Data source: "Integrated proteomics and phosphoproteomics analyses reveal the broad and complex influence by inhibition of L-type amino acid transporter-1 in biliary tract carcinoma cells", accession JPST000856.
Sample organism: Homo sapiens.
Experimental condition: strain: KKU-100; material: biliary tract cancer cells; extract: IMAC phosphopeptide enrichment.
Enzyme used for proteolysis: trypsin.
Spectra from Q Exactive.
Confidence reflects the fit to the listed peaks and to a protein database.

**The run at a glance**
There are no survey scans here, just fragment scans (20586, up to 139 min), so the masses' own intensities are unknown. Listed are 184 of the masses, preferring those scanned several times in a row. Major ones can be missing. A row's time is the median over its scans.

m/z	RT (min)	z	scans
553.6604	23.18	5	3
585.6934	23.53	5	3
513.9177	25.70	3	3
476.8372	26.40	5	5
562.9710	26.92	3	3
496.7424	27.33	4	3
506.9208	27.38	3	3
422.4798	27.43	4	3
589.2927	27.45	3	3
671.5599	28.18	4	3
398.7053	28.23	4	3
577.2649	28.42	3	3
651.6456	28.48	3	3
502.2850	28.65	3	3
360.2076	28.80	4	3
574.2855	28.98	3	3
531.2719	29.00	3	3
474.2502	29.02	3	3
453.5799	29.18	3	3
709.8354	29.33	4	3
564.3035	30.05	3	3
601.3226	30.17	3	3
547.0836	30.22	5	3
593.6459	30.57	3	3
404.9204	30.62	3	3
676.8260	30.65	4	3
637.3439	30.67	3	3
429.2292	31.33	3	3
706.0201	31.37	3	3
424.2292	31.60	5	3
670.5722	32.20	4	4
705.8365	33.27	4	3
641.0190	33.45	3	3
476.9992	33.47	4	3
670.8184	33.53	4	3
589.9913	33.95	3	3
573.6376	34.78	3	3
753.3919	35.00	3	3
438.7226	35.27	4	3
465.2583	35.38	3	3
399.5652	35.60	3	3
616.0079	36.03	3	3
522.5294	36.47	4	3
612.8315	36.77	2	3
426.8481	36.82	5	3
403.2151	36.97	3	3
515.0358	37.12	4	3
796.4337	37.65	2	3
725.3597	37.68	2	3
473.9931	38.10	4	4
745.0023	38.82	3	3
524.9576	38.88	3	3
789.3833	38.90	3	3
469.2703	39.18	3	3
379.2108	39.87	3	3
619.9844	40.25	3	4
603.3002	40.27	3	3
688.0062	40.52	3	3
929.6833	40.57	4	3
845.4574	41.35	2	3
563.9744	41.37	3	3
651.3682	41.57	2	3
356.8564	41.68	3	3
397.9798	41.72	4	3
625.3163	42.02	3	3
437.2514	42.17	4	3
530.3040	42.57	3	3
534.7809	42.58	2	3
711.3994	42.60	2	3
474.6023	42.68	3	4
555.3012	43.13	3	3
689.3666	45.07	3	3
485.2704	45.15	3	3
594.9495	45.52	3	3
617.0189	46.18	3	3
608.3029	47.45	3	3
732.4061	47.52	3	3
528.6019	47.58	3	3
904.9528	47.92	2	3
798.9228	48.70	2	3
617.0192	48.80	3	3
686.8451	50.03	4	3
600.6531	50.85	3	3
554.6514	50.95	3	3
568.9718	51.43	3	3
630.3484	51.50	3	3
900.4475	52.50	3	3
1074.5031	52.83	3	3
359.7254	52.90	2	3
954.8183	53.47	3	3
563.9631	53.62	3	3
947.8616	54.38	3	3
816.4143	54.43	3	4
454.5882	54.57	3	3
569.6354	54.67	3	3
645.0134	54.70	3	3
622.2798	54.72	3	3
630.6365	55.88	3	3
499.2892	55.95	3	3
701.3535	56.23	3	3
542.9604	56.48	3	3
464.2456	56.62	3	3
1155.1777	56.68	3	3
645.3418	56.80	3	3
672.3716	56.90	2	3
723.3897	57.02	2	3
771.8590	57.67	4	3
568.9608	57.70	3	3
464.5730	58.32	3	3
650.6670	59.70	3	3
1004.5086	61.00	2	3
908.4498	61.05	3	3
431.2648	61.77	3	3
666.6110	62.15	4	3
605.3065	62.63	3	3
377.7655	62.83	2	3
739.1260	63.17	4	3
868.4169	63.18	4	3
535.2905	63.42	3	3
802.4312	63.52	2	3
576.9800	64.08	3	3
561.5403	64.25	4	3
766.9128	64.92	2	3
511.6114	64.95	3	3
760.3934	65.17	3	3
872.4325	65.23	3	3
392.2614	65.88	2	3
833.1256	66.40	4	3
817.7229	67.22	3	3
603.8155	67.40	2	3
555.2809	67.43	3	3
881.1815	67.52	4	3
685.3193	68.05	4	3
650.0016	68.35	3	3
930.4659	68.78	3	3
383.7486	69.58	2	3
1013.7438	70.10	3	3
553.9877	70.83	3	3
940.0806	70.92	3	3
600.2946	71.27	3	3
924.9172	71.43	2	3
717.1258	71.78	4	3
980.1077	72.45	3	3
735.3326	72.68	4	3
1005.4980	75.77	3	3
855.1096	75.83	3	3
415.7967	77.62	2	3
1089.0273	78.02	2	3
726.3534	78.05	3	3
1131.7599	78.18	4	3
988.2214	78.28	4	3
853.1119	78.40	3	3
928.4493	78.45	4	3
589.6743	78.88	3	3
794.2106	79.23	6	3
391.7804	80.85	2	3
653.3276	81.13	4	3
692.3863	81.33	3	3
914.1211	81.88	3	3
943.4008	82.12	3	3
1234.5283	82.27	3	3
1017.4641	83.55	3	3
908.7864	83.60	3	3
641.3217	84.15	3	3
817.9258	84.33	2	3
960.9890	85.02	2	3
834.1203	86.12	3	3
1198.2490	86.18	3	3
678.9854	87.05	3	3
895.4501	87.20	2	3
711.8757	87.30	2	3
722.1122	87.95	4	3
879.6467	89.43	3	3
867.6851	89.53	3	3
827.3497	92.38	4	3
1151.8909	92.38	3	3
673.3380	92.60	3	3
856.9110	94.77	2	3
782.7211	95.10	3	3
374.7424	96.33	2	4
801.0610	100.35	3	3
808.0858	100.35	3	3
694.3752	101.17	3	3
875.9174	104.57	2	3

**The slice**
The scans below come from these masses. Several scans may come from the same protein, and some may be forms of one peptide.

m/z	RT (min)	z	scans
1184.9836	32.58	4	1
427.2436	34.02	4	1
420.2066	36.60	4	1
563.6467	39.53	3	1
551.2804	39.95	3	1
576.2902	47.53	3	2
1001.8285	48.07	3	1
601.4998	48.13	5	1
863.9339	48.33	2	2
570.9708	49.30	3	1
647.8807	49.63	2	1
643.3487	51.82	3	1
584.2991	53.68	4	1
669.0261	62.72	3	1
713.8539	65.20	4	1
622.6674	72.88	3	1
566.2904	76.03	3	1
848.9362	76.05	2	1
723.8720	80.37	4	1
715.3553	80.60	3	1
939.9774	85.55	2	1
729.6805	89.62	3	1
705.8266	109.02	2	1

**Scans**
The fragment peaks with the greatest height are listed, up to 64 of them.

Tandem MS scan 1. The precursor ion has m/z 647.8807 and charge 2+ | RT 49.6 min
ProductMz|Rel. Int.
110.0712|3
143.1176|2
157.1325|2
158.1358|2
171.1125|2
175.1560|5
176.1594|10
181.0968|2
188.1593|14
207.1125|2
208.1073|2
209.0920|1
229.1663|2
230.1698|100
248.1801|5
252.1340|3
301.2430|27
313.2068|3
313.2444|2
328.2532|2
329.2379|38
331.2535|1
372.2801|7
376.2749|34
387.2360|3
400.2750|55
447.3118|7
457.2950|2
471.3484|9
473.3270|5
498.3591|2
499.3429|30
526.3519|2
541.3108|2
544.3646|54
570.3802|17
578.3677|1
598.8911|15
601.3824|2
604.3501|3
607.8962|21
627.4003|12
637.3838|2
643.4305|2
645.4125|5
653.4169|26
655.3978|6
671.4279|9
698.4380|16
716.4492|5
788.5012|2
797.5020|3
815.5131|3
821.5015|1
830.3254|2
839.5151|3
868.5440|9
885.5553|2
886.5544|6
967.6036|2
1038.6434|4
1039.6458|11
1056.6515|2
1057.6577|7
Peak labels:
y1 +K[+229.1629] 376.2749
y2 +A 447.3118
y3 +P 544.3646
b1 +[+229.1629]-V 329.2379
b2 +A 400.2750
b3 +V 499.3429
b4 +A 570.3802
y3-H2O 526.3519
y4-H3PO4 627.4003
y5-H3PO4 698.4380
y6-H3PO4 797.5020
y7-H3PO4 868.5440
b5-H3PO4 653.4169
b7-H3PO4 821.5015
a1 301.2430
a2 372.2801
a3 471.3484
prec-H3PO4++ 598.8911
internal AV-CO 143.1176
internal AV 171.1125
intact tag 230.1698
Proposed sequence: [+229.1629]-VAVAT[+79.9663]PAK[+229.1629] (prob. 0.99)

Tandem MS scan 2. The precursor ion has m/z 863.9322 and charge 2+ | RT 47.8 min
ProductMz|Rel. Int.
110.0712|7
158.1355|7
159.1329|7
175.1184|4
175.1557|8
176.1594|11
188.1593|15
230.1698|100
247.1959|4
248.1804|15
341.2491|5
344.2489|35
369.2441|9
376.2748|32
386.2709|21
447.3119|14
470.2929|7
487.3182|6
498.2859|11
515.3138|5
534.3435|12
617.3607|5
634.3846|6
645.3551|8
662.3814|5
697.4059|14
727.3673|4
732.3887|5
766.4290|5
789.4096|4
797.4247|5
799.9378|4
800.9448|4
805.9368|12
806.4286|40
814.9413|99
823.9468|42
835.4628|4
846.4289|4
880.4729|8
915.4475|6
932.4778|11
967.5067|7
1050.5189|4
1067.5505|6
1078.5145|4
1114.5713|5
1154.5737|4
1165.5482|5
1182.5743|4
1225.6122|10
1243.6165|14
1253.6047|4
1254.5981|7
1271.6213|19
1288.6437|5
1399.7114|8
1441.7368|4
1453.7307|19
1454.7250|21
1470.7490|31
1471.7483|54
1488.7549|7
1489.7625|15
Peak labels:
y1 +K[+229.1629] 376.2748
y2 +A 447.3119
y3 +S 534.3435
y4 +Y 697.4059
b1 +[+229.1629]-R 386.2709
b2 +E 515.3138
b3 +F 662.3814
b5 +SG 806.4286
y5-H3PO4 766.4290
y7-H3PO4 880.4729
y8-H3PO4 967.5067
y9-H3PO4 1114.5713
y10-H3PO4 1243.6165
b2-NH3 498.2859
b3-NH3 645.3551
b4-NH3 732.3887
b5-NH3 789.4096
b6-NH3 846.4289
b7-H3PO4 932.4778
b9-H3PO4 1182.5743
b10-H3PO4 1253.6047
a2 487.3182
a3 634.3846
prec-H3PO4++ 814.9413
intact tag 230.1698
Proposed sequence: [+229.1629]-REFSGGS[+79.9663]YSAK[+229.1629] (prob. 0.99)

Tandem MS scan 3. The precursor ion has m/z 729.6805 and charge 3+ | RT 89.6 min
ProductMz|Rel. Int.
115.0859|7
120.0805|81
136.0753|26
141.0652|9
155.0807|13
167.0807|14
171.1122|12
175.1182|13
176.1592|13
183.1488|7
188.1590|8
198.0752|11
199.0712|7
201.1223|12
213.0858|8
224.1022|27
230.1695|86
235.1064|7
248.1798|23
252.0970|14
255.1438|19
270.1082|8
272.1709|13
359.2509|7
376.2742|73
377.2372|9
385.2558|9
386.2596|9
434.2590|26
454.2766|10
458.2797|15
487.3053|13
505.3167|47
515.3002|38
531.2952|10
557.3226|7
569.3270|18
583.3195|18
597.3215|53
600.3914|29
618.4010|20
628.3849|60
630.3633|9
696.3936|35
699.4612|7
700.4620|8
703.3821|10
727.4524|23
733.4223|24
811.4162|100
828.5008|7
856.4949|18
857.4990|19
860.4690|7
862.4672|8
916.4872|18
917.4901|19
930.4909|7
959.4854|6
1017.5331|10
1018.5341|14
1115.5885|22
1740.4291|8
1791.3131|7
Peak labels:
y1 +K[+229.1629] 376.2742
y2 +E 505.3167
y3 +L 618.4010
y4 +D 733.4223
y5 +E 862.4672
b1 +[+229.1629]-F 377.2372
b2 +G 434.2590
b3 +Y 597.3215
b4 +V 696.3936
b5 +D 811.4162
y1-NH3 359.2509
y2-H2O 487.3053
y3-H2O 600.3914
y6-NH3 916.4872
a3 569.3270
immonium F 120.0805
immonium Y 136.0753
intact tag 230.1695
y6-NH3 M+1 917.4901
Proposed sequence: [+229.1629]-FGYVDFES[+79.9663]AEDLEK[+229.1629] (prob. 0.99)

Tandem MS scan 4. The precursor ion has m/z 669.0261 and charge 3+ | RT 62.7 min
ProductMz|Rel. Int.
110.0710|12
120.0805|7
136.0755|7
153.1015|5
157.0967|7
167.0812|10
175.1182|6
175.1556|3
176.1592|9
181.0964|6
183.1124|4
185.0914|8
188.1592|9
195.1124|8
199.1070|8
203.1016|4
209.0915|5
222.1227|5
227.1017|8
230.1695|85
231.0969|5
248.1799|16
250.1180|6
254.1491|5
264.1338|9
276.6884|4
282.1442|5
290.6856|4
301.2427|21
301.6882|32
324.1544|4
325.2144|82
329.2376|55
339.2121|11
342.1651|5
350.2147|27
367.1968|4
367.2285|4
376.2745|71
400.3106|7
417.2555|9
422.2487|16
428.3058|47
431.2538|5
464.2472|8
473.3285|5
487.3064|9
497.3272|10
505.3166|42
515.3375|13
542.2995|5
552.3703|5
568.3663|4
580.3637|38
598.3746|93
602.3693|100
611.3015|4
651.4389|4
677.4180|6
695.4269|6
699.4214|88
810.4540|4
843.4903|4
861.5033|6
Peak labels:
y1 +K[+229.1629] 376.2745
y2 +E 505.3166
y3 +P 602.3693
y3++ 301.6882
y4 +P 699.4214
y4++ 350.2147
b1 +[+229.1629]-V 329.2376
b2 +V 428.3058
b3 +S 515.3375
y2-H2O 487.3064
y5-H2O 810.4540
b3-H2O 497.3272
b4-H3PO4 598.3746
b5-H3PO4 695.4269
a1 301.2427
a2 400.3106
internal PS-CO 157.0967
internal PS-H2O 167.0812
internal PS 185.0914
internal PP 195.1124
internal EP-CO 199.1070
internal TE-CO 203.1016
internal EP-H2O 209.0915
internal EP 227.1017
internal TE 231.0969
internal PPS-H2O 264.1338
internal PPS 282.1442
internal EPP 324.1544
internal PPSVTE 611.3015
intact tag 230.1695
Proposed sequence: [+229.1629]-VVST[+79.9663]PPSVTEPPEK[+229.1629] (prob. 0.90); or [+229.1629]-VVSTPPS[+79.9663]VTEPPEK[+229.1629] (prob. 0.05)

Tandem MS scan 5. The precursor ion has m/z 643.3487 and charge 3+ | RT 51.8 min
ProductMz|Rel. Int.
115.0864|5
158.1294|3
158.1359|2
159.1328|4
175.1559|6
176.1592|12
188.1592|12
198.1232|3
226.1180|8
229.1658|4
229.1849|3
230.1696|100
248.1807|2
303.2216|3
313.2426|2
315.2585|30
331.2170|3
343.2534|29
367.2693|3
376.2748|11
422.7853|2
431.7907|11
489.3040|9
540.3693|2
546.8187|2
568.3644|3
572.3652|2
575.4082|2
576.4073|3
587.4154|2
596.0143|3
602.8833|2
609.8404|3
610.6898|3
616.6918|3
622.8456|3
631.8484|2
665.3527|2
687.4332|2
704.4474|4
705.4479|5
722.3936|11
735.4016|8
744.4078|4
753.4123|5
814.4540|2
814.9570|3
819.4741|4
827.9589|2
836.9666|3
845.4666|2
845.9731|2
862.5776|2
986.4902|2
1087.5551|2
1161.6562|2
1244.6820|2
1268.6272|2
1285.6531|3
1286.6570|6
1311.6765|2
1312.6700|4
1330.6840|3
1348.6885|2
Peak labels:
y1 +K[+229.1629] 376.2748
y2++ +K[+229.1629] 367.2693
y3 +E 862.5776
y3++ 431.7907
y4++ +D 489.3040
y5++ +D 546.8187
b1 +[+229.1629]-L 343.2534
b3 +PQ 568.3644
y3-H2O++ 422.7853
y6-H3PO4 1161.6562
y7-H3PO4++ 631.8484
y9-H3PO4++ 744.4078
a1 315.2585
a3 540.3693
prec-H3PO4+++ 610.6898
intact tag 230.1696
Proposed sequence: [+229.1629]-LPQTS[+79.9663]DDEK[+229.1629]K[+229.1629] (prob. 0.80); or [+229.1629]-LPQT[+79.9663]SDDEK[+229.1629]K[+229.1629] (prob. 0.20)

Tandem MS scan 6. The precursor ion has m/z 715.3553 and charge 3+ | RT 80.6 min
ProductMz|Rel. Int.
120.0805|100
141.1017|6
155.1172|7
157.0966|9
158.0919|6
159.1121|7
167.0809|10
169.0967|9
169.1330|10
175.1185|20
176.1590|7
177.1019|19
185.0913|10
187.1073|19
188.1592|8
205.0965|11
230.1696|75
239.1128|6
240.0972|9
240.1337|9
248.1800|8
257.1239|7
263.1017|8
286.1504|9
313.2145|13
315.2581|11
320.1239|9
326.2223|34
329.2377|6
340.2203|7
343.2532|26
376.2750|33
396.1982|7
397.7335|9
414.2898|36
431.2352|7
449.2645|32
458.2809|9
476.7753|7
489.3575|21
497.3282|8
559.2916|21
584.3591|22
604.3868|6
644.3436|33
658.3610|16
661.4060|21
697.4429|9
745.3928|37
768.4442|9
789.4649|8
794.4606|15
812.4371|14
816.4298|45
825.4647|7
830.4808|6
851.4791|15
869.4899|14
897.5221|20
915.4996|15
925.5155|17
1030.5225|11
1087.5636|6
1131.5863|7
Peak labels:
y1 +R 175.1185
y3 +QQ 431.2352
y4 +Q 559.2916
y5 +V 658.3610
y6 +S 745.3928
y7 +A 816.4298
y8 +V 915.4996
y9 +D 1030.5225
b1 +[+229.1629]-I 343.2532
b2 +A 414.2898
y1-NH3 158.0919
y2-NH3 286.1504
b3-H2O 497.3282
b4-H3PO4 584.3591
b5-H3PO4 697.4429
b7-H3PO4 869.4899
b9-H3PO4 1131.5863
a1 315.2581
internal SV-CO 159.1121
internal SV-H2O 169.0967
internal GF-CO 177.1019
internal SV 187.1073
internal GF 205.0965
internal QQ 257.1239
internal FD 263.1017
internal DGF 320.1239
immonium F 120.0805
intact tag 230.1696
Proposed sequence: [+229.1629]-IATS[+79.9663]LDGFDVASVQQQR (prob. 0.50); or [+229.1629]-IAT[+79.9663]SLDGFDVASVQQQR (prob. 0.45)

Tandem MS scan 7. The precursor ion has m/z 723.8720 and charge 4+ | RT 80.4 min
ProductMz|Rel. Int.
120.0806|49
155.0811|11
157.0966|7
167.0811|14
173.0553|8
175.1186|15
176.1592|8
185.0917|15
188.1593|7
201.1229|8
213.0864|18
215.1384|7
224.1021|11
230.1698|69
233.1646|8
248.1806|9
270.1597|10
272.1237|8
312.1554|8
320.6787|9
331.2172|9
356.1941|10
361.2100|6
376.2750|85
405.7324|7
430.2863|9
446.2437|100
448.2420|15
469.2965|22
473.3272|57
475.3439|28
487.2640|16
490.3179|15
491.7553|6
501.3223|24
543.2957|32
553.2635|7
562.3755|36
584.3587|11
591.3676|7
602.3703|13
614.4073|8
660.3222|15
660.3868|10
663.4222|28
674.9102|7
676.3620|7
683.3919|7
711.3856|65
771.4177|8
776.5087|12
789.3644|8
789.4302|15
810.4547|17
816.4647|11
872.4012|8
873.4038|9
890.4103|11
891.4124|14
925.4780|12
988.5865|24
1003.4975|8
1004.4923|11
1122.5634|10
Peak labels:
y1 +K[+229.1629] 376.2750
y2 +V 475.3439
y3 +S 562.3755
y4 +T 663.4222
y5 +L 776.5087
y7 +PD 988.5865
b1 +[+229.1629]-T 331.2172
b2 +D 446.2437
b3 +P 543.2957
b5 +PA 711.3856
b6 +V 810.4547
b7 +N[+0.9840] 925.4780
b10-H2O 1122.5634
a5 683.3919
internal GP 155.0811
internal N[+0.9840]G 173.0553
internal DP-CO 185.0917
internal SL 201.1229
internal DP 213.0864
internal LT 215.1384
internal VN[+0.9840]G 272.1237
intact tag 230.1698
Proposed sequence: [+229.1629]-TDPPAVN[+0.9840]GASLGPS[+79.9663]ISEPDLTSVK[+229.1629] via the M+1 peak (prob. 0.90)

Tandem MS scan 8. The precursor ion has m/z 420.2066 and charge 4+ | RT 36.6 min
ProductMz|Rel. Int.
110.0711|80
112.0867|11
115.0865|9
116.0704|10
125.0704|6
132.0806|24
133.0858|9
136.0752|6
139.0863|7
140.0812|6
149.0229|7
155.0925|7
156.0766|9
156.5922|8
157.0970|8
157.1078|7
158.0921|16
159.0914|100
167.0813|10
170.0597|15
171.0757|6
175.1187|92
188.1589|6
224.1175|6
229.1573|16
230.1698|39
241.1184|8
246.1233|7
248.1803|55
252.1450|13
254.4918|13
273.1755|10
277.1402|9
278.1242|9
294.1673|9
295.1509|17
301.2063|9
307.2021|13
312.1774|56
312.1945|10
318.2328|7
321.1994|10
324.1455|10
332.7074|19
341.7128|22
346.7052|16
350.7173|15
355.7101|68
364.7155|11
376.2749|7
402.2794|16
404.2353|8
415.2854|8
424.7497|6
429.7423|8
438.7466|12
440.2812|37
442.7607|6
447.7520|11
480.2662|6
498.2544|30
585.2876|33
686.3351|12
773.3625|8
Peak labels:
y1 +R 175.1187
y2 +H 312.1774
y2++ 156.5922
y3 +W 498.2544
y4 +S 585.2876
y5 +T 686.3351
y6 +S 773.3625
b1 +[+229.1629]-A 301.2063
b2++ +R 229.1573
b4++ +PS 321.1994
y1-H2O 157.1078
y1-NH3 158.0921
y2-H2O 294.1673
y2-NH3 295.1509
y3-NH3++ 241.1184
b2-NH3 440.2812
b4-H2O++ 312.1945
b5-H3PO4++ 355.7101
b6-H3PO4++ 404.2353
b7-H3PO4++ 447.7520
internal WH 324.1455
immonium H 110.0711
immonium R-NH3 112.0867
immonium W 159.0914
intact tag 230.1698
Proposed sequence: [+229.1629]-ARPSS[+79.9663]PSTSWHR (prob. 0.75); or [+229.1629]-ARPS[+79.9663]SPSTSWHR (prob. 0.25)

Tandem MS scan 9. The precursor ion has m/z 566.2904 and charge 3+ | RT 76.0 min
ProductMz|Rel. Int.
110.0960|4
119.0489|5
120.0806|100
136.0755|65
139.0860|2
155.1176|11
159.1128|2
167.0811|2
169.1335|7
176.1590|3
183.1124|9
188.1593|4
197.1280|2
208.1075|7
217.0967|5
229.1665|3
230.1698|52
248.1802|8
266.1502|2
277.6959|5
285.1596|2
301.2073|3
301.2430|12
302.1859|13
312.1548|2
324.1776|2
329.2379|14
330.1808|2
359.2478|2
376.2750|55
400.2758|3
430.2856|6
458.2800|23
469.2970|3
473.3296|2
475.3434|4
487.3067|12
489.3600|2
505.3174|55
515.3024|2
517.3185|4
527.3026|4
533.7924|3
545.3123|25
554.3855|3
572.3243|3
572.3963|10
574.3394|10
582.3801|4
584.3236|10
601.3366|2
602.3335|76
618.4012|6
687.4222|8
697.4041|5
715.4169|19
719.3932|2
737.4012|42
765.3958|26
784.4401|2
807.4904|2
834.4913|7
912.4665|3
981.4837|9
Peak labels:
y1 +K[+229.1629] 376.2750
y2 +E 505.3174
y3 +L 618.4012
b1 +[+229.1629]-V 329.2379
b2 +E 458.2800
b3 +S 545.3123
b4 +G 602.3335
b5 +Y 765.3958
b6 +F 912.4665
y1-NH3 359.2478
y2-H2O 487.3067
y4-H3PO4 687.4222
y5-H3PO4 834.4913
b3-H2O 527.3026
b4-H2O 584.3236
b7-H3PO4 981.4837
a1 301.2430
a2 430.2856
a3 517.3185
a4 574.3394
a5 737.4012
immonium F 120.0806
immonium Y 136.0755
intact tag 230.1698
Proposed sequence: [+229.1629]-VESGYFS[+79.9663]LEK[+229.1629] (prob. 0.99)

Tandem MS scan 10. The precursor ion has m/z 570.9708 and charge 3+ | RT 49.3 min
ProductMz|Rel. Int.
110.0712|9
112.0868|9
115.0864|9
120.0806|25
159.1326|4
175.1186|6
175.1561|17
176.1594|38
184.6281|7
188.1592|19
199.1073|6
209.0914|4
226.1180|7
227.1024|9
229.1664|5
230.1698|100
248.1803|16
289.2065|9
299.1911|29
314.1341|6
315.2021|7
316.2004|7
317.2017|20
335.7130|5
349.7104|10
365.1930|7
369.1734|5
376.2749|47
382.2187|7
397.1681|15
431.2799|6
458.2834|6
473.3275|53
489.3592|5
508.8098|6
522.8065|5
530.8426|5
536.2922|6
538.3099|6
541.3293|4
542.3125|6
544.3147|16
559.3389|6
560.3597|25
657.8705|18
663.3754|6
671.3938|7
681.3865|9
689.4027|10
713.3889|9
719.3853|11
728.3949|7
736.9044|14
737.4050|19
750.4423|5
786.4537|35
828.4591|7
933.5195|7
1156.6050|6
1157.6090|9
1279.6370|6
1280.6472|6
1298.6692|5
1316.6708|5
Peak labels:
y1 +K[+229.1629] 376.2749
y2 +P 473.3275
y3 +S 560.3597
y4 +E 689.4027
y5 +P 786.4537
y6 +F 933.5195
y9++ +PQR 657.8705
b1 +[+229.1629]-S[+79.9663] 397.1681
y4-H2O 671.3938
a1 369.1734
prec-H3PO4+++ 538.3099
internal PES 314.1341
internal PQR 382.2187
immonium R-NH3 112.0868
immonium F 120.0806
intact tag 230.1698
Proposed sequence: [+229.1629]-S[+79.9663]PQRFPESPK[+229.1629] (prob. 0.95)

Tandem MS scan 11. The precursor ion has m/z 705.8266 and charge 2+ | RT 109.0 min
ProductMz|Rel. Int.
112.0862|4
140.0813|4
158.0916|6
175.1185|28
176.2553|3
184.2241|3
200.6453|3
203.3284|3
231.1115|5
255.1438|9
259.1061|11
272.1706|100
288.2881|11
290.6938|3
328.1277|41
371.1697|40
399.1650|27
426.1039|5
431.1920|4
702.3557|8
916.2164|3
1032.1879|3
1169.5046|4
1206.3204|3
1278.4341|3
Peak labels:
y1 +R 175.1185
y2 +P 272.1706
b3 +[+42.0106]-GNN 328.1277
y1-NH3 158.0916
y2-NH3 255.1438
immonium R-NH3 112.0862
Proposed sequence: [+42.0106]-GNNFS[+79.9663]SIPSLPR (prob. 0.45); or [+42.0106]-GNNFSS[+79.9663]IPSLPR (prob. 0.40); or [+42.0106]-GNNFSSIPS[+79.9663]LPR (prob. 0.05)

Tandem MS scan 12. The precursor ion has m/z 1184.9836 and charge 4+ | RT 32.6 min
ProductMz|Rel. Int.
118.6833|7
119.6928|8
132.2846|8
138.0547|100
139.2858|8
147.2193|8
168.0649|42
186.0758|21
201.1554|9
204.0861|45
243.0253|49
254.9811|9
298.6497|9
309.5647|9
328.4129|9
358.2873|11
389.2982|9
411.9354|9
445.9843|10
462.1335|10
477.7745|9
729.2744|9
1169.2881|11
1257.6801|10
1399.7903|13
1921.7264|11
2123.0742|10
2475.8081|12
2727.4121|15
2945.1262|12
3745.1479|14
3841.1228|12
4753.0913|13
Peak labels: nothing assigned
Proposed sequence: no peptide assigned

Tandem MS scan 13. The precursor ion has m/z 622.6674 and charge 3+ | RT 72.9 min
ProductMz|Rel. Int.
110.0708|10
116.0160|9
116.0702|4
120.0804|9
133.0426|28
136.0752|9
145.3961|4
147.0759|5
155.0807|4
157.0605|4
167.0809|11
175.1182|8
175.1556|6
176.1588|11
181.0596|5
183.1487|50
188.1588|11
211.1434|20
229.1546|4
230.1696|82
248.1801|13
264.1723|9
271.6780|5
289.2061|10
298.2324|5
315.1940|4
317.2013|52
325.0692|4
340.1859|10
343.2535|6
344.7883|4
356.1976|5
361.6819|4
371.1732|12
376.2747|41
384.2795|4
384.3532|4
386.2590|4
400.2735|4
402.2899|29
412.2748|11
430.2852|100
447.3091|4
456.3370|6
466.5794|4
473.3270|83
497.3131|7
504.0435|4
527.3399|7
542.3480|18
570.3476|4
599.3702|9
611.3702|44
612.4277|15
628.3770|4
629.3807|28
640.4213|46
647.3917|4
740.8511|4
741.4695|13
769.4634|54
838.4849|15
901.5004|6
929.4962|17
Peak labels:
y1 +K[+229.1629] 376.2747
y2 +P 473.3270
b1 +[+229.1629]-S 317.2013
b2 +I 430.2852
b3 +P 527.3399
b4 +L 640.4213
b5 +E 769.4634
b6 +C[+57.0215] 929.4962
y3-H3PO4 542.3480
y3-H3PO4++ 271.6780
y4-H3PO4 629.3807
y4-H3PO4++ 315.1940
b2-H2O 412.2748
a1 289.2061
a2 402.2899
a4 612.4277
a5 741.4695
a6 901.5004
internal IP-CO 183.1487
internal IP 211.1434
internal PLE 340.1859
internal C[+57.0215]PL 371.1732
immonium C(cam) 133.0426
intact tag 230.1696
Proposed sequence: [+229.1629]-SIPLEC[+57.0215]PLSS[+79.9663]PK[+229.1629] (prob. 0.98)

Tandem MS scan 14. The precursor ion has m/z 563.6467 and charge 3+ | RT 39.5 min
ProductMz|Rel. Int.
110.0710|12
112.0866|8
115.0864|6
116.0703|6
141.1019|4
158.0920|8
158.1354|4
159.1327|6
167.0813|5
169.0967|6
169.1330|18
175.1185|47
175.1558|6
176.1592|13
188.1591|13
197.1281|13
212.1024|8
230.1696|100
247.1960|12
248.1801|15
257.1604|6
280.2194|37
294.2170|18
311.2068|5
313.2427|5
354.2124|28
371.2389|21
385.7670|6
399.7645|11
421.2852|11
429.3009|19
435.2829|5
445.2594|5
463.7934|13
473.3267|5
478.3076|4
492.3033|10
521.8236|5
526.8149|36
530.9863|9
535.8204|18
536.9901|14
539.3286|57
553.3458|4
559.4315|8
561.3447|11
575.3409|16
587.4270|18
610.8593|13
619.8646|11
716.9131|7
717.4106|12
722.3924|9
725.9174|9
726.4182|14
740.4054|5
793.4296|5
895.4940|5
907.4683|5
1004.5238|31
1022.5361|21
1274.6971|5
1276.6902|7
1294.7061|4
Peak labels:
y1 +R 175.1185
y3 +PV 371.2389
y5 +PA 539.3286
b1 +[+229.1629]-K[+229.1629] 587.4270
b1++ 294.2170
b3++ +PN 399.7645
b4++ +A 435.2829
b5++ +G 463.7934
b6++ +G 492.3033
y1-NH3 158.0920
y2-NH3 257.1604
y3-NH3 354.2124
y8-H3PO4 722.3924
y9-H3PO4 793.4296
y10-H3PO4 907.4683
y11-H3PO4 1004.5238
b7-H3PO4++ 526.8149
b8-H3PO4++ 575.3409
b9-H3PO4++ 610.8593
a1 559.4315
prec-H3PO4+++ 530.9863
internal PA-CO 141.1019
internal PA 169.0967
internal PV-CO 169.1330
internal PV 197.1281
internal PN 212.1024
immonium R-NH3 112.0866
intact tag 230.1696
Proposed sequence: [+229.1629]-K[+229.1629]PNAGGS[+79.9663]PAPVR (prob. 0.99)

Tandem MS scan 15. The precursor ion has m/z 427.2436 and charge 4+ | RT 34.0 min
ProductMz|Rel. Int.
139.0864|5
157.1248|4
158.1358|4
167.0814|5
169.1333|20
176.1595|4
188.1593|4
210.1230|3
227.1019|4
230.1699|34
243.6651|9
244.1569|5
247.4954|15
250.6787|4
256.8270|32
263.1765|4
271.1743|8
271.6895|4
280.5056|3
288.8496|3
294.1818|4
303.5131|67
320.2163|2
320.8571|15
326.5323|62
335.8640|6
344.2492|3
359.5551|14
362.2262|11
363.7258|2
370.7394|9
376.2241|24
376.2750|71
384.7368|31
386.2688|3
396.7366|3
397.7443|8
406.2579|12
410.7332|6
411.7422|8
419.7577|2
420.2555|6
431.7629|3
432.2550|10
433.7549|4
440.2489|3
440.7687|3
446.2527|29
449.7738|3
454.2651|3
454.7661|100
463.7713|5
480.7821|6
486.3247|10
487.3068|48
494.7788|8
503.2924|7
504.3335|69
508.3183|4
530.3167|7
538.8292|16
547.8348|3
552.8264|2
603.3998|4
Peak labels:
y1 +K[+229.1629] 376.2750
y2 +Q 504.3335
y3 +V 603.3998
b1 +[+229.1629]-R 386.2688
b2++ +R 271.6895
b3++ +P 320.2163
b4++ +E 384.7368
b4+++ 256.8270
b5++ +A 420.2555
b5+++ 280.5056
y2-H2O 486.3247
y2-NH3 487.3068
y2-NH3++ 244.1569
b2-NH3++ 263.1765
b4-NH3++ 376.2241
b5-NH3++ 411.7422
b6-H3PO4++ 454.7661
b7-H3PO4++ 503.2924
b8-H3PO4++ 552.8264
internal PE 227.1019
intact tag 230.1699
Proposed sequence: [+229.1629]-RRPEAS[+79.9663]PVQK[+229.1629] (prob. 0.99)

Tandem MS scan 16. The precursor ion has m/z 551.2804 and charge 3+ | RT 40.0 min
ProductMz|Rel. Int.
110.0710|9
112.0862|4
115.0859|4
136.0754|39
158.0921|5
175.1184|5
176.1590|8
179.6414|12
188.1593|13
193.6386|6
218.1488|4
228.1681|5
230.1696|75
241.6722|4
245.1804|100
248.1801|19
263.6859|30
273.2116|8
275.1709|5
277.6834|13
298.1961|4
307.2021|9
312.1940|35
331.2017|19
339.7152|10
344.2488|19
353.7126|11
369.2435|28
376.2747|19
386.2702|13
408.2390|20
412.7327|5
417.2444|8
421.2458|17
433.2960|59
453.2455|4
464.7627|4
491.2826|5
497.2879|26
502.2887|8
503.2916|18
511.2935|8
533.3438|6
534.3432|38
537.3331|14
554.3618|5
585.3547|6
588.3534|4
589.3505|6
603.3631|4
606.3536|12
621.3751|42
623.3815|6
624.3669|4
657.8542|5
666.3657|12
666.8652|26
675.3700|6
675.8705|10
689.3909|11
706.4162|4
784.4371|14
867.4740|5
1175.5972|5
Peak labels:
y1 +K[+229.1629] 376.2747
y2 +G 433.2960
y3 +T 534.3432
y4 +S 621.3751
y5 +Y 784.4371
b1 +[+229.1629]-R 386.2702
b1++ 193.6386
b3 +PA 554.3618
b3++ 277.6834
y4-H2O 603.3631
y6-CH4SO 867.4740
b3-NH3 537.3331
b4-H3PO4 623.3815
b4-H3PO4++ 312.1940
immonium R-NH3 112.0862
immonium Y 136.0754
intact tag 230.1696
Proposed sequence: [+229.1629]-RPAS[+79.9663]M[+15.9949]YSTGK[+229.1629] (prob. 0.99)

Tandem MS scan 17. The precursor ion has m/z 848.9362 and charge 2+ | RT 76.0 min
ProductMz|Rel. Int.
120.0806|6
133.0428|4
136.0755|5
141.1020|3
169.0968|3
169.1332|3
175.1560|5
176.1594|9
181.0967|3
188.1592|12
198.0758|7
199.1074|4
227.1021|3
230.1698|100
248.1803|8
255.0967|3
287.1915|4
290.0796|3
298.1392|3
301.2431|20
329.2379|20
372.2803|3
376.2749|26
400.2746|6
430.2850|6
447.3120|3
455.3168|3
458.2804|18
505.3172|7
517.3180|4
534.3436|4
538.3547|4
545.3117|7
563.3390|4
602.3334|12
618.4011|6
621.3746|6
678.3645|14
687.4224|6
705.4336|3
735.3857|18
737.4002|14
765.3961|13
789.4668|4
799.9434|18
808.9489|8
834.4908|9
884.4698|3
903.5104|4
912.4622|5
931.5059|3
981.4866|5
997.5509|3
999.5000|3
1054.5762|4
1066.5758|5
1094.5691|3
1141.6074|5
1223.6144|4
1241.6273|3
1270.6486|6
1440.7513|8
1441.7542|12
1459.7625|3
The same neutral mass as scan 9, in a different charge state and at about the same time. The peaks in common include that scan's b2, b3, b4, b5, b6, y1, y2 and y3.
Peak labels:
y1 +K[+229.1629] 376.2749
y2 +E 505.3172
y3 +L 618.4011
b1 +[+229.1629]-V 329.2379
b2 +E 458.2804
b3 +S 545.3117
b4 +G 602.3334
b5 +Y 765.3961
b6 +F 912.4622
y4-H3PO4 687.4224
y5-H3PO4 834.4908
y6-H3PO4 997.5509
y7-H3PO4 1054.5762
y8-H3PO4 1141.6074
y9-H3PO4 1270.6486
b7-H3PO4 981.4866
b8-H3PO4 1094.5691
b9-H3PO4 1223.6144
a1 301.2431
a2 430.2850
a3 517.3180
a5 737.4002
a6 884.4698
prec-H3PO4++ 799.9434
immonium F 120.0806
immonium Y 136.0755
intact tag 230.1698
Proposed sequence: [+229.1629]-VESGYFS[+79.9663]LEK[+229.1629] (prob. 0.99)

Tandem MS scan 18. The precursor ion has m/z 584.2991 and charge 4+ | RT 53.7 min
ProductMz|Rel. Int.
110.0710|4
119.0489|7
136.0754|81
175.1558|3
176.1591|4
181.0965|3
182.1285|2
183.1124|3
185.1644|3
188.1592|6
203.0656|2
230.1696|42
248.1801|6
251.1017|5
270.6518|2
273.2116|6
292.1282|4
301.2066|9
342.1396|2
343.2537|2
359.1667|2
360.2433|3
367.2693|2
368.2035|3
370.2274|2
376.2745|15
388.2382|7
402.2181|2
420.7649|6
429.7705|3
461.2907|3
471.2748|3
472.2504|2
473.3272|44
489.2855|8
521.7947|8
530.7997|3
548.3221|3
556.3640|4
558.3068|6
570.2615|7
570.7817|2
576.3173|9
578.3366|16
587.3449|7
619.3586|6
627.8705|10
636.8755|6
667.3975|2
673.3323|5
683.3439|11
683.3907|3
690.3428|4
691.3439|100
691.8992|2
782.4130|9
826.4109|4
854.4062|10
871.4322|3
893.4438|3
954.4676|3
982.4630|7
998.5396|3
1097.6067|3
Peak labels:
y1 +K[+229.1629] 376.2745
y2 +P 473.3272
y7++ 570.7817
b1 +[+229.1629]-A 301.2066
b2 +S 388.2382
b3 +T 489.2855
b4 +S 576.3173
b5 +D 691.3439
b6 +Y 854.4062
b7 +Q 982.4630
y3-H3PO4 556.3640
y5-H3PO4++ 420.7649
y7-H3PO4++ 521.7947
y8-H3PO4++ 578.3366
y9-H3PO4++ 627.8705
y10-H3PO4++ 691.8992
b2-H2O 370.2274
b3-H2O 471.2748
b4-H2O 558.3068
b5-H2O 673.3323
a1 273.2116
a2 360.2433
a3 461.2907
a4 548.3221
a6 826.4109
a7 954.4676
internal SD 203.0656
internal YQ 292.1282
internal SDR 359.1667
internal ISDR 472.2504
immonium Y 136.0754
intact tag 230.1696
Proposed sequence: [+229.1629]-ASTSDYQVISDRQT[+79.9663]PK[+229.1629] (prob. 0.85); or [+229.1629]-ASTSDYQVIS[+79.9663]DRQTPK[+229.1629] (prob. 0.15)

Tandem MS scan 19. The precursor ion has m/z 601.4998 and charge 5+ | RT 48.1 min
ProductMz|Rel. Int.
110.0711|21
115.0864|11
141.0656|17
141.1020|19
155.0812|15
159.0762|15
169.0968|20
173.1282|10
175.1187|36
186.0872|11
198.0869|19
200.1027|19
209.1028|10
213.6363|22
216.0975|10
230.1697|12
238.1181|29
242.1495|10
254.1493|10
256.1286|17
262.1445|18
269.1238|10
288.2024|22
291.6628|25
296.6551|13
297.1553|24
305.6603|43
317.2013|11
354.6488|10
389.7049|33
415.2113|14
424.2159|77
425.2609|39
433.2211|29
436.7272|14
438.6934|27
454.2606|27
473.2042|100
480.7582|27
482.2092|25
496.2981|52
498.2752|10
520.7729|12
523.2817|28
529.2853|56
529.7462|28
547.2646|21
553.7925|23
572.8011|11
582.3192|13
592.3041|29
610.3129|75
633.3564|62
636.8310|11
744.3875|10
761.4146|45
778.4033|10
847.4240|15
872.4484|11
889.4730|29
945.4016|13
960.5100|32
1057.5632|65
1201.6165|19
Peak labels:
y1 +R 175.1187
y2 +L 288.2024
y3 +H 425.2609
y4 +A 496.2981
y5 +H 633.3564
y6 +Q 761.4146
y7 +Q 889.4730
y8 +A 960.5100
y8++ 480.7582
y9 +P 1057.5632
y9++ 529.2853
y10++ +S 572.8011
y11 +G 1201.6165
y12++ +A 636.8310
b1 +[+229.1629]-S 317.2013
b2 +H 454.2606
b4++ +S[+79.9663]S 354.6488
b6++ +PA 438.6934
b7++ +S 482.2092
y6-NH3 744.3875
y7-NH3 872.4484
y7-NH3++ 436.7272
y9-NH3++ 520.7729
y11-H2O++ 592.3041
b3-H3PO4 523.2817
b3-H3PO4++ 262.1445
b4-H3PO4 610.3129
b4-H3PO4++ 305.6603
b6-H3PO4 778.4033
b6-H3PO4++ 389.7049
b7-H2O 945.4016
b7-H3PO4++ 433.2211
b7-H2O++ 473.2042
b8-H2O++ 529.7462
b9-H3PO4++ 553.7925
internal AS-H2O 141.0656
internal PA-CO 141.1020
internal AS 159.0762
internal PA 169.0968
internal GAG 186.0872
internal GTG-H2O 198.0869
internal AQ 200.1027
internal HA 209.1028
internal GTG 216.0975
internal SPA-H2O 238.1181
internal LQ 242.1495
internal SPA 256.1286
internal PAQ 297.1553
immonium H 110.0711
intact tag 230.1697
Proposed sequence: [+229.1629]-SHS[+79.9663]SPASLQLGTGAGAAGSPAQQHAHLR (prob. 0.75); or [+229.1629]-SHSS[+79.9663]PASLQLGTGAGAAGSPAQQHAHLR (prob. 0.25)

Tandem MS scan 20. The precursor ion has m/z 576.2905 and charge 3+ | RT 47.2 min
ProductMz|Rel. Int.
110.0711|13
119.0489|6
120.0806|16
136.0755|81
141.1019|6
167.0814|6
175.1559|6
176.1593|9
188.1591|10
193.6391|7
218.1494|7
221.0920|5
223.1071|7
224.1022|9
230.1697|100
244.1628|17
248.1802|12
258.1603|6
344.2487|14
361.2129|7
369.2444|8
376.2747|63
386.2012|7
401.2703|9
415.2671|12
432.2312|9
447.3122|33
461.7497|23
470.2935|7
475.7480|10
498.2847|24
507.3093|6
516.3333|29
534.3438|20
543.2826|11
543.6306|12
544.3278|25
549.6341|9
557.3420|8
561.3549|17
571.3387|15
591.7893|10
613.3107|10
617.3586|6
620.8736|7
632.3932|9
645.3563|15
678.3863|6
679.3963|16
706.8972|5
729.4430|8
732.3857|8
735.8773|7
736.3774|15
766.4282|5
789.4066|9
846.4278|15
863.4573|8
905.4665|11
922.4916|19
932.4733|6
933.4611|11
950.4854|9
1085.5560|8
Peak labels:
y1 +K[+229.1629] 376.2747
y2 +A 447.3122
b1++ +[+229.1629]-R 193.6391
b2++ +E 258.1603
b6 863.4573
b6++ 432.2312
b7 +S 950.4854
b7++ 475.7480
y3-H3PO4 516.3333
y4-H3PO4 679.3963
y5-H3PO4 766.4282
b2-NH3 498.2847
b3-NH3 645.3563
b4-NH3 732.3857
b5-NH3 789.4066
b6-NH3 846.4278
b7-H2O 932.4733
b7-NH3 933.4611
b9-H3PO4++ 591.7893
a7 922.4916
prec-H3PO4+++ 543.6306
immonium F 120.0806
immonium Y 136.0755
intact tag 230.1697
Proposed sequence: [+229.1629]-REFSGGSYS[+79.9663]AK[+229.1629] (prob. 0.99)

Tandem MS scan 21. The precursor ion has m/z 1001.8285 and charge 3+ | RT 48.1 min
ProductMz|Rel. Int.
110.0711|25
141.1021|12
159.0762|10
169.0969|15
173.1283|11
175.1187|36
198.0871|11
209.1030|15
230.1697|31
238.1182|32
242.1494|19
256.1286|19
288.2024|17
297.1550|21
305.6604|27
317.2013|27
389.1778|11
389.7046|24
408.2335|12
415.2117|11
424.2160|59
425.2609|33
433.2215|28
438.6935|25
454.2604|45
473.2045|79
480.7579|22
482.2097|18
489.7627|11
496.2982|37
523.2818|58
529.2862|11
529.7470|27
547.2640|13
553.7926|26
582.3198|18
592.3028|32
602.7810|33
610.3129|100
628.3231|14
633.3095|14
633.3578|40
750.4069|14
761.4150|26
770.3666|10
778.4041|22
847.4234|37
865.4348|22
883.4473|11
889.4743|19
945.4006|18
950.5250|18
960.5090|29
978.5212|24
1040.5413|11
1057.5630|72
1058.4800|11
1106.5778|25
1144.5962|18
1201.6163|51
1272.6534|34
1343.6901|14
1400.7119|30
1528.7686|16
Peak labels:
y1 +R 175.1187
y2 +L 288.2024
y3 +H 425.2609
y4 +A 496.2982
y5 +H 633.3578
y6 +Q 761.4150
y7 +Q 889.4743
y8 +A 960.5090
y8++ 480.7579
y9 +P 1057.5630
y9++ 529.2862
y10 +S 1144.5962
y11 +G 1201.6163
y12 +A 1272.6534
y13 +A 1343.6901
y14 +G 1400.7119
y16 +GA 1528.7686
b1 +[+229.1629]-S 317.2013
b2 +H 454.2604
b6++ 438.6935
b7++ +S 482.2097
b9++ +LQ 602.7810
y3-NH3 408.2335
y9-NH3 1040.5413
y11-H2O++ 592.3028
y12-NH3++ 628.3231
b3-H2O 523.2818
b4-H3PO4 610.3129
b4-H3PO4++ 305.6604
b6-H3PO4 778.4041
b6-H3PO4++ 389.7046
b7-H3PO4 865.4348
b7-H2O 945.4006
b7-H3PO4++ 433.2215
b7-H2O++ 473.2045
b8-H3PO4 978.5212
b8-H2O 1058.4800
b8-H3PO4++ 489.7627
b8-H2O++ 529.7470
b9-H3PO4 1106.5778
b9-H3PO4++ 553.7926
internal PA-CO 141.1021
internal AS 159.0762
internal PA 169.0969
internal HA 209.1030
internal PAS-H2O 238.1182
internal LQ 242.1494
internal PAS 256.1286
internal PAQ 297.1550
internal PAQQHA 633.3095
immonium H 110.0711
intact tag 230.1697
Proposed sequence: [+229.1629]-SHSS[+79.9663]PASLQLGTGAGAAGSPAQQHAHLR (prob. 0.75); or [+229.1629]-SHS[+79.9663]SPASLQLGTGAGAAGSPAQQHAHLR (prob. 0.20)

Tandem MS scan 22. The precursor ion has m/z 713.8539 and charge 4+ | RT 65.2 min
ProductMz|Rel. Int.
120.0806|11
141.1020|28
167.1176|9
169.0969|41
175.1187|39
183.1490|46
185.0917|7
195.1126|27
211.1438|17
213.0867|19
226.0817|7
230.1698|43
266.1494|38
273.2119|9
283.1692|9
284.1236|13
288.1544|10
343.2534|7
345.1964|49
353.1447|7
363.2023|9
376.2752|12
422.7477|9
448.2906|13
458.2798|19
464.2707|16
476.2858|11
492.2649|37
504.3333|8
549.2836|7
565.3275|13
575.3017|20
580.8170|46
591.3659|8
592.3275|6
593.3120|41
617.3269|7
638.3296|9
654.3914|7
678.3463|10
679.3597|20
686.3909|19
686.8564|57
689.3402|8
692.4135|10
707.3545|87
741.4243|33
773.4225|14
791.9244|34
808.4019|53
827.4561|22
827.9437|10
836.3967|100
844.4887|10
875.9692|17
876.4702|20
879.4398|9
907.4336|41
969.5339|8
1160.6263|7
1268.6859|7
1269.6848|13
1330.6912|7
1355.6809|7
Peak labels:
y1 +R 175.1187
y4 +PHR 565.3275
y4++ 283.1692
b1 +[+229.1629]-D 345.1964
b2 +F 492.2649
b3 +T 593.3120
b4 +N 707.3545
b5 +E 836.3967
b6 +A 907.4336
y7-H3PO4 844.4887
y7-H3PO4++ 422.7477
y11-H3PO4 1160.6263
y11-H3PO4++ 580.8170
y12-H3PO4++ 638.3296
y13-H3PO4++ 686.8564
y15-H3PO4++ 791.9244
y17-H3PO4++ 875.9692
b3-H2O 575.3017
b4-H2O 689.3402
a2 464.2707
a4 679.3597
a5 808.4019
a6 879.4398
internal AP-CO 141.1020
internal PP-CO 167.1176
internal AP 169.0969
internal PL-CO 183.1490
internal SP 185.0917
internal PP 195.1126
internal PL 211.1438
internal PD 213.0867
internal APP 266.1494
internal PDA 284.1236
internal PPAP 363.2023
internal PPAPL 476.2858
immonium F 120.0806
intact tag 230.1698
y17-H3PO4++ M+1 876.4702
Proposed sequence: [+229.1629]-DFTNEAPPAPLPDASASPLS[+79.9663]PHRR (prob. 0.90); or [+229.1629]-DFTNEAPPAPLPDASAS[+79.9663]PLSPHRR (prob. 0.05)

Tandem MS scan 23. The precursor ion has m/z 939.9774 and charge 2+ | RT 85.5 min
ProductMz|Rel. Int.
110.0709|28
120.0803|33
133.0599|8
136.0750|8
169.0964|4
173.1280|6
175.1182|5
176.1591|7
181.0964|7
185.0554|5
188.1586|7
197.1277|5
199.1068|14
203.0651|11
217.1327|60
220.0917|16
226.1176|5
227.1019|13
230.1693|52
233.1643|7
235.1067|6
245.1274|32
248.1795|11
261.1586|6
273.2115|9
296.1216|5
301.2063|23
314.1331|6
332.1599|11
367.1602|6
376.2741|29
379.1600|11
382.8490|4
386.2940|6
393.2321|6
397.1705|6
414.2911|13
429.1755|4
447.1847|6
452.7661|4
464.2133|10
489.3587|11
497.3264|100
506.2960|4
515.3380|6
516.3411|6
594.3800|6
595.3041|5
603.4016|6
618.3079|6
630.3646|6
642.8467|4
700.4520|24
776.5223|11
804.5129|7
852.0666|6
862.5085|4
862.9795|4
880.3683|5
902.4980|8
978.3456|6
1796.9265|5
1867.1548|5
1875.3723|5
Peak labels:
y1 +N 133.0599
y2 +S 220.0917
y3 +F 367.1602
y4 +P 464.2133
b1 +[+229.1629]-A 301.2063
b2 +I 414.2911
b3 +T[+79.9663] 595.3041
b6 +PPL 902.4980
y2-NH3 203.0651
y4-NH3 447.1847
b3-H3PO4 497.3264
b4-H3PO4 594.3800
b6-H3PO4 804.5129
a1 273.2115
a2 386.2940
internal PES-H2O 296.1216
internal PES 314.1331
internal PFS 332.1599
immonium F 120.0803
intact tag 230.1693
Proposed sequence: [+229.1629]-AIT[+79.9663]PPLPESTVPFSN (prob. 0.95)

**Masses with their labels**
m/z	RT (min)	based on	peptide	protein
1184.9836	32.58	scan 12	no label	-
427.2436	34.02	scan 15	[+229.1629]-RRPEAS[+79.9663]PVQK[+229.1629]	MAP7D1
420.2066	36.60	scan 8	[+229.1629]-ARPSS[+79.9663]PSTSWHR (site uncertain)	MAP7D1
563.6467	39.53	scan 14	[+229.1629]-K[+229.1629]PNAGGS[+79.9663]PAPVR	MAP7D1
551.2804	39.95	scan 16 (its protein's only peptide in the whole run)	[+229.1629]-RPAS[+79.9663]M[+15.9949]YSTGK[+229.1629]	TRIM2 (rests on one peptide)
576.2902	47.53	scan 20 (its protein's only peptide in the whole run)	[+229.1629]-REFSGGSYS[+79.9663]AK[+229.1629]	CDC42BPA (rests on one peptide)
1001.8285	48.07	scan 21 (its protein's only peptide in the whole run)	[+229.1629]-SHSS[+79.9663]PASLQLGTGAGAAGSPAQQHAHLR (site uncertain)	WWTR1 (rests on one peptide)
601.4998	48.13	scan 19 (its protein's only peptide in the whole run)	[+229.1629]-SHS[+79.9663]SPASLQLGTGAGAAGSPAQQHAHLR (site uncertain)	WWTR1 (rests on one peptide)
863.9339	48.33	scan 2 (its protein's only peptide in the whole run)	[+229.1629]-REFSGGS[+79.9663]YSAK[+229.1629]	CDC42BPA (rests on one peptide)
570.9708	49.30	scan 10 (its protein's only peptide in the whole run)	[+229.1629]-S[+79.9663]PQRFPESPK[+229.1629]	ANKRD11 (rests on one peptide)
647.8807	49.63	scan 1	[+229.1629]-VAVAT[+79.9663]PAK[+229.1629]	NCL
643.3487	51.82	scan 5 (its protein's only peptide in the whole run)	[+229.1629]-LPQTS[+79.9663]DDEK[+229.1629]K[+229.1629] (site uncertain)	SLIRP (rests on one peptide)
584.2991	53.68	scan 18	[+229.1629]-ASTSDYQVISDRQT[+79.9663]PK[+229.1629] (site uncertain)	NUP35
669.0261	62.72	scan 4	[+229.1629]-VVST[+79.9663]PPSVTEPPEK[+229.1629] (site uncertain)	AKAP1
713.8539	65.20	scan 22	[+229.1629]-DFTNEAPPAPLPDASASPLS[+79.9663]PHRR (site uncertain)	MPRIP
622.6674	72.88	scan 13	[+229.1629]-SIPLEC[+57.0215]PLSS[+79.9663]PK[+229.1629]	AKAP1
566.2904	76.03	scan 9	[+229.1629]-VESGYFS[+79.9663]LEK[+229.1629]	MPRIP
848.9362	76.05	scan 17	[+229.1629]-VESGYFS[+79.9663]LEK[+229.1629]	MPRIP
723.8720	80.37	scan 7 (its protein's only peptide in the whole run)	[+229.1629]-TDPPAVN[+0.9840]GASLGPS[+79.9663]ISEPDLTSVK[+229.1629] via the M+1 peak	PTPN14 (rests on one peptide)
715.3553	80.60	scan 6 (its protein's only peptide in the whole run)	[+229.1629]-IATS[+79.9663]LDGFDVASVQQQR (site uncertain)	PLIN3 (rests on one peptide)
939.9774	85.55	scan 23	[+229.1629]-AIT[+79.9663]PPLPESTVPFSN	AKAP1
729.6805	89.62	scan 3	[+229.1629]-FGYVDFES[+79.9663]AEDLEK[+229.1629]	NCL
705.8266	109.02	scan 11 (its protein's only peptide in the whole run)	[+42.0106]-GNNFS[+79.9663]SIPSLPR (site uncertain)	NEURL1 (rests on one peptide)

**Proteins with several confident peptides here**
- Scans 1 and 3: 2 peptides of Nucleolin (NCL, P19338). These scans cover residues 72-79 and 349-362 of its 710 residues.
- Scans 4, 13 and 23: 3 peptides of A-kinase anchor protein 1, mitochondrial (AKAP1, Q92667). These scans cover residues 67-80, 142-153 and 531-545 of its 903 residues.
- Scans 8, 14 and 15: 3 peptides of MAP7 domain-containing protein 1 (MAP7D1, Q3KQU3). These scans cover residues 393-414 and 465-476 of its 841 residues.
- Scans 9, 17 and 22: 2 peptides of Myosin phosphatase Rho-interacting protein (MPRIP, Q6WCQ1). These scans cover residues 263-272 and 346-369 of its 1025 residues.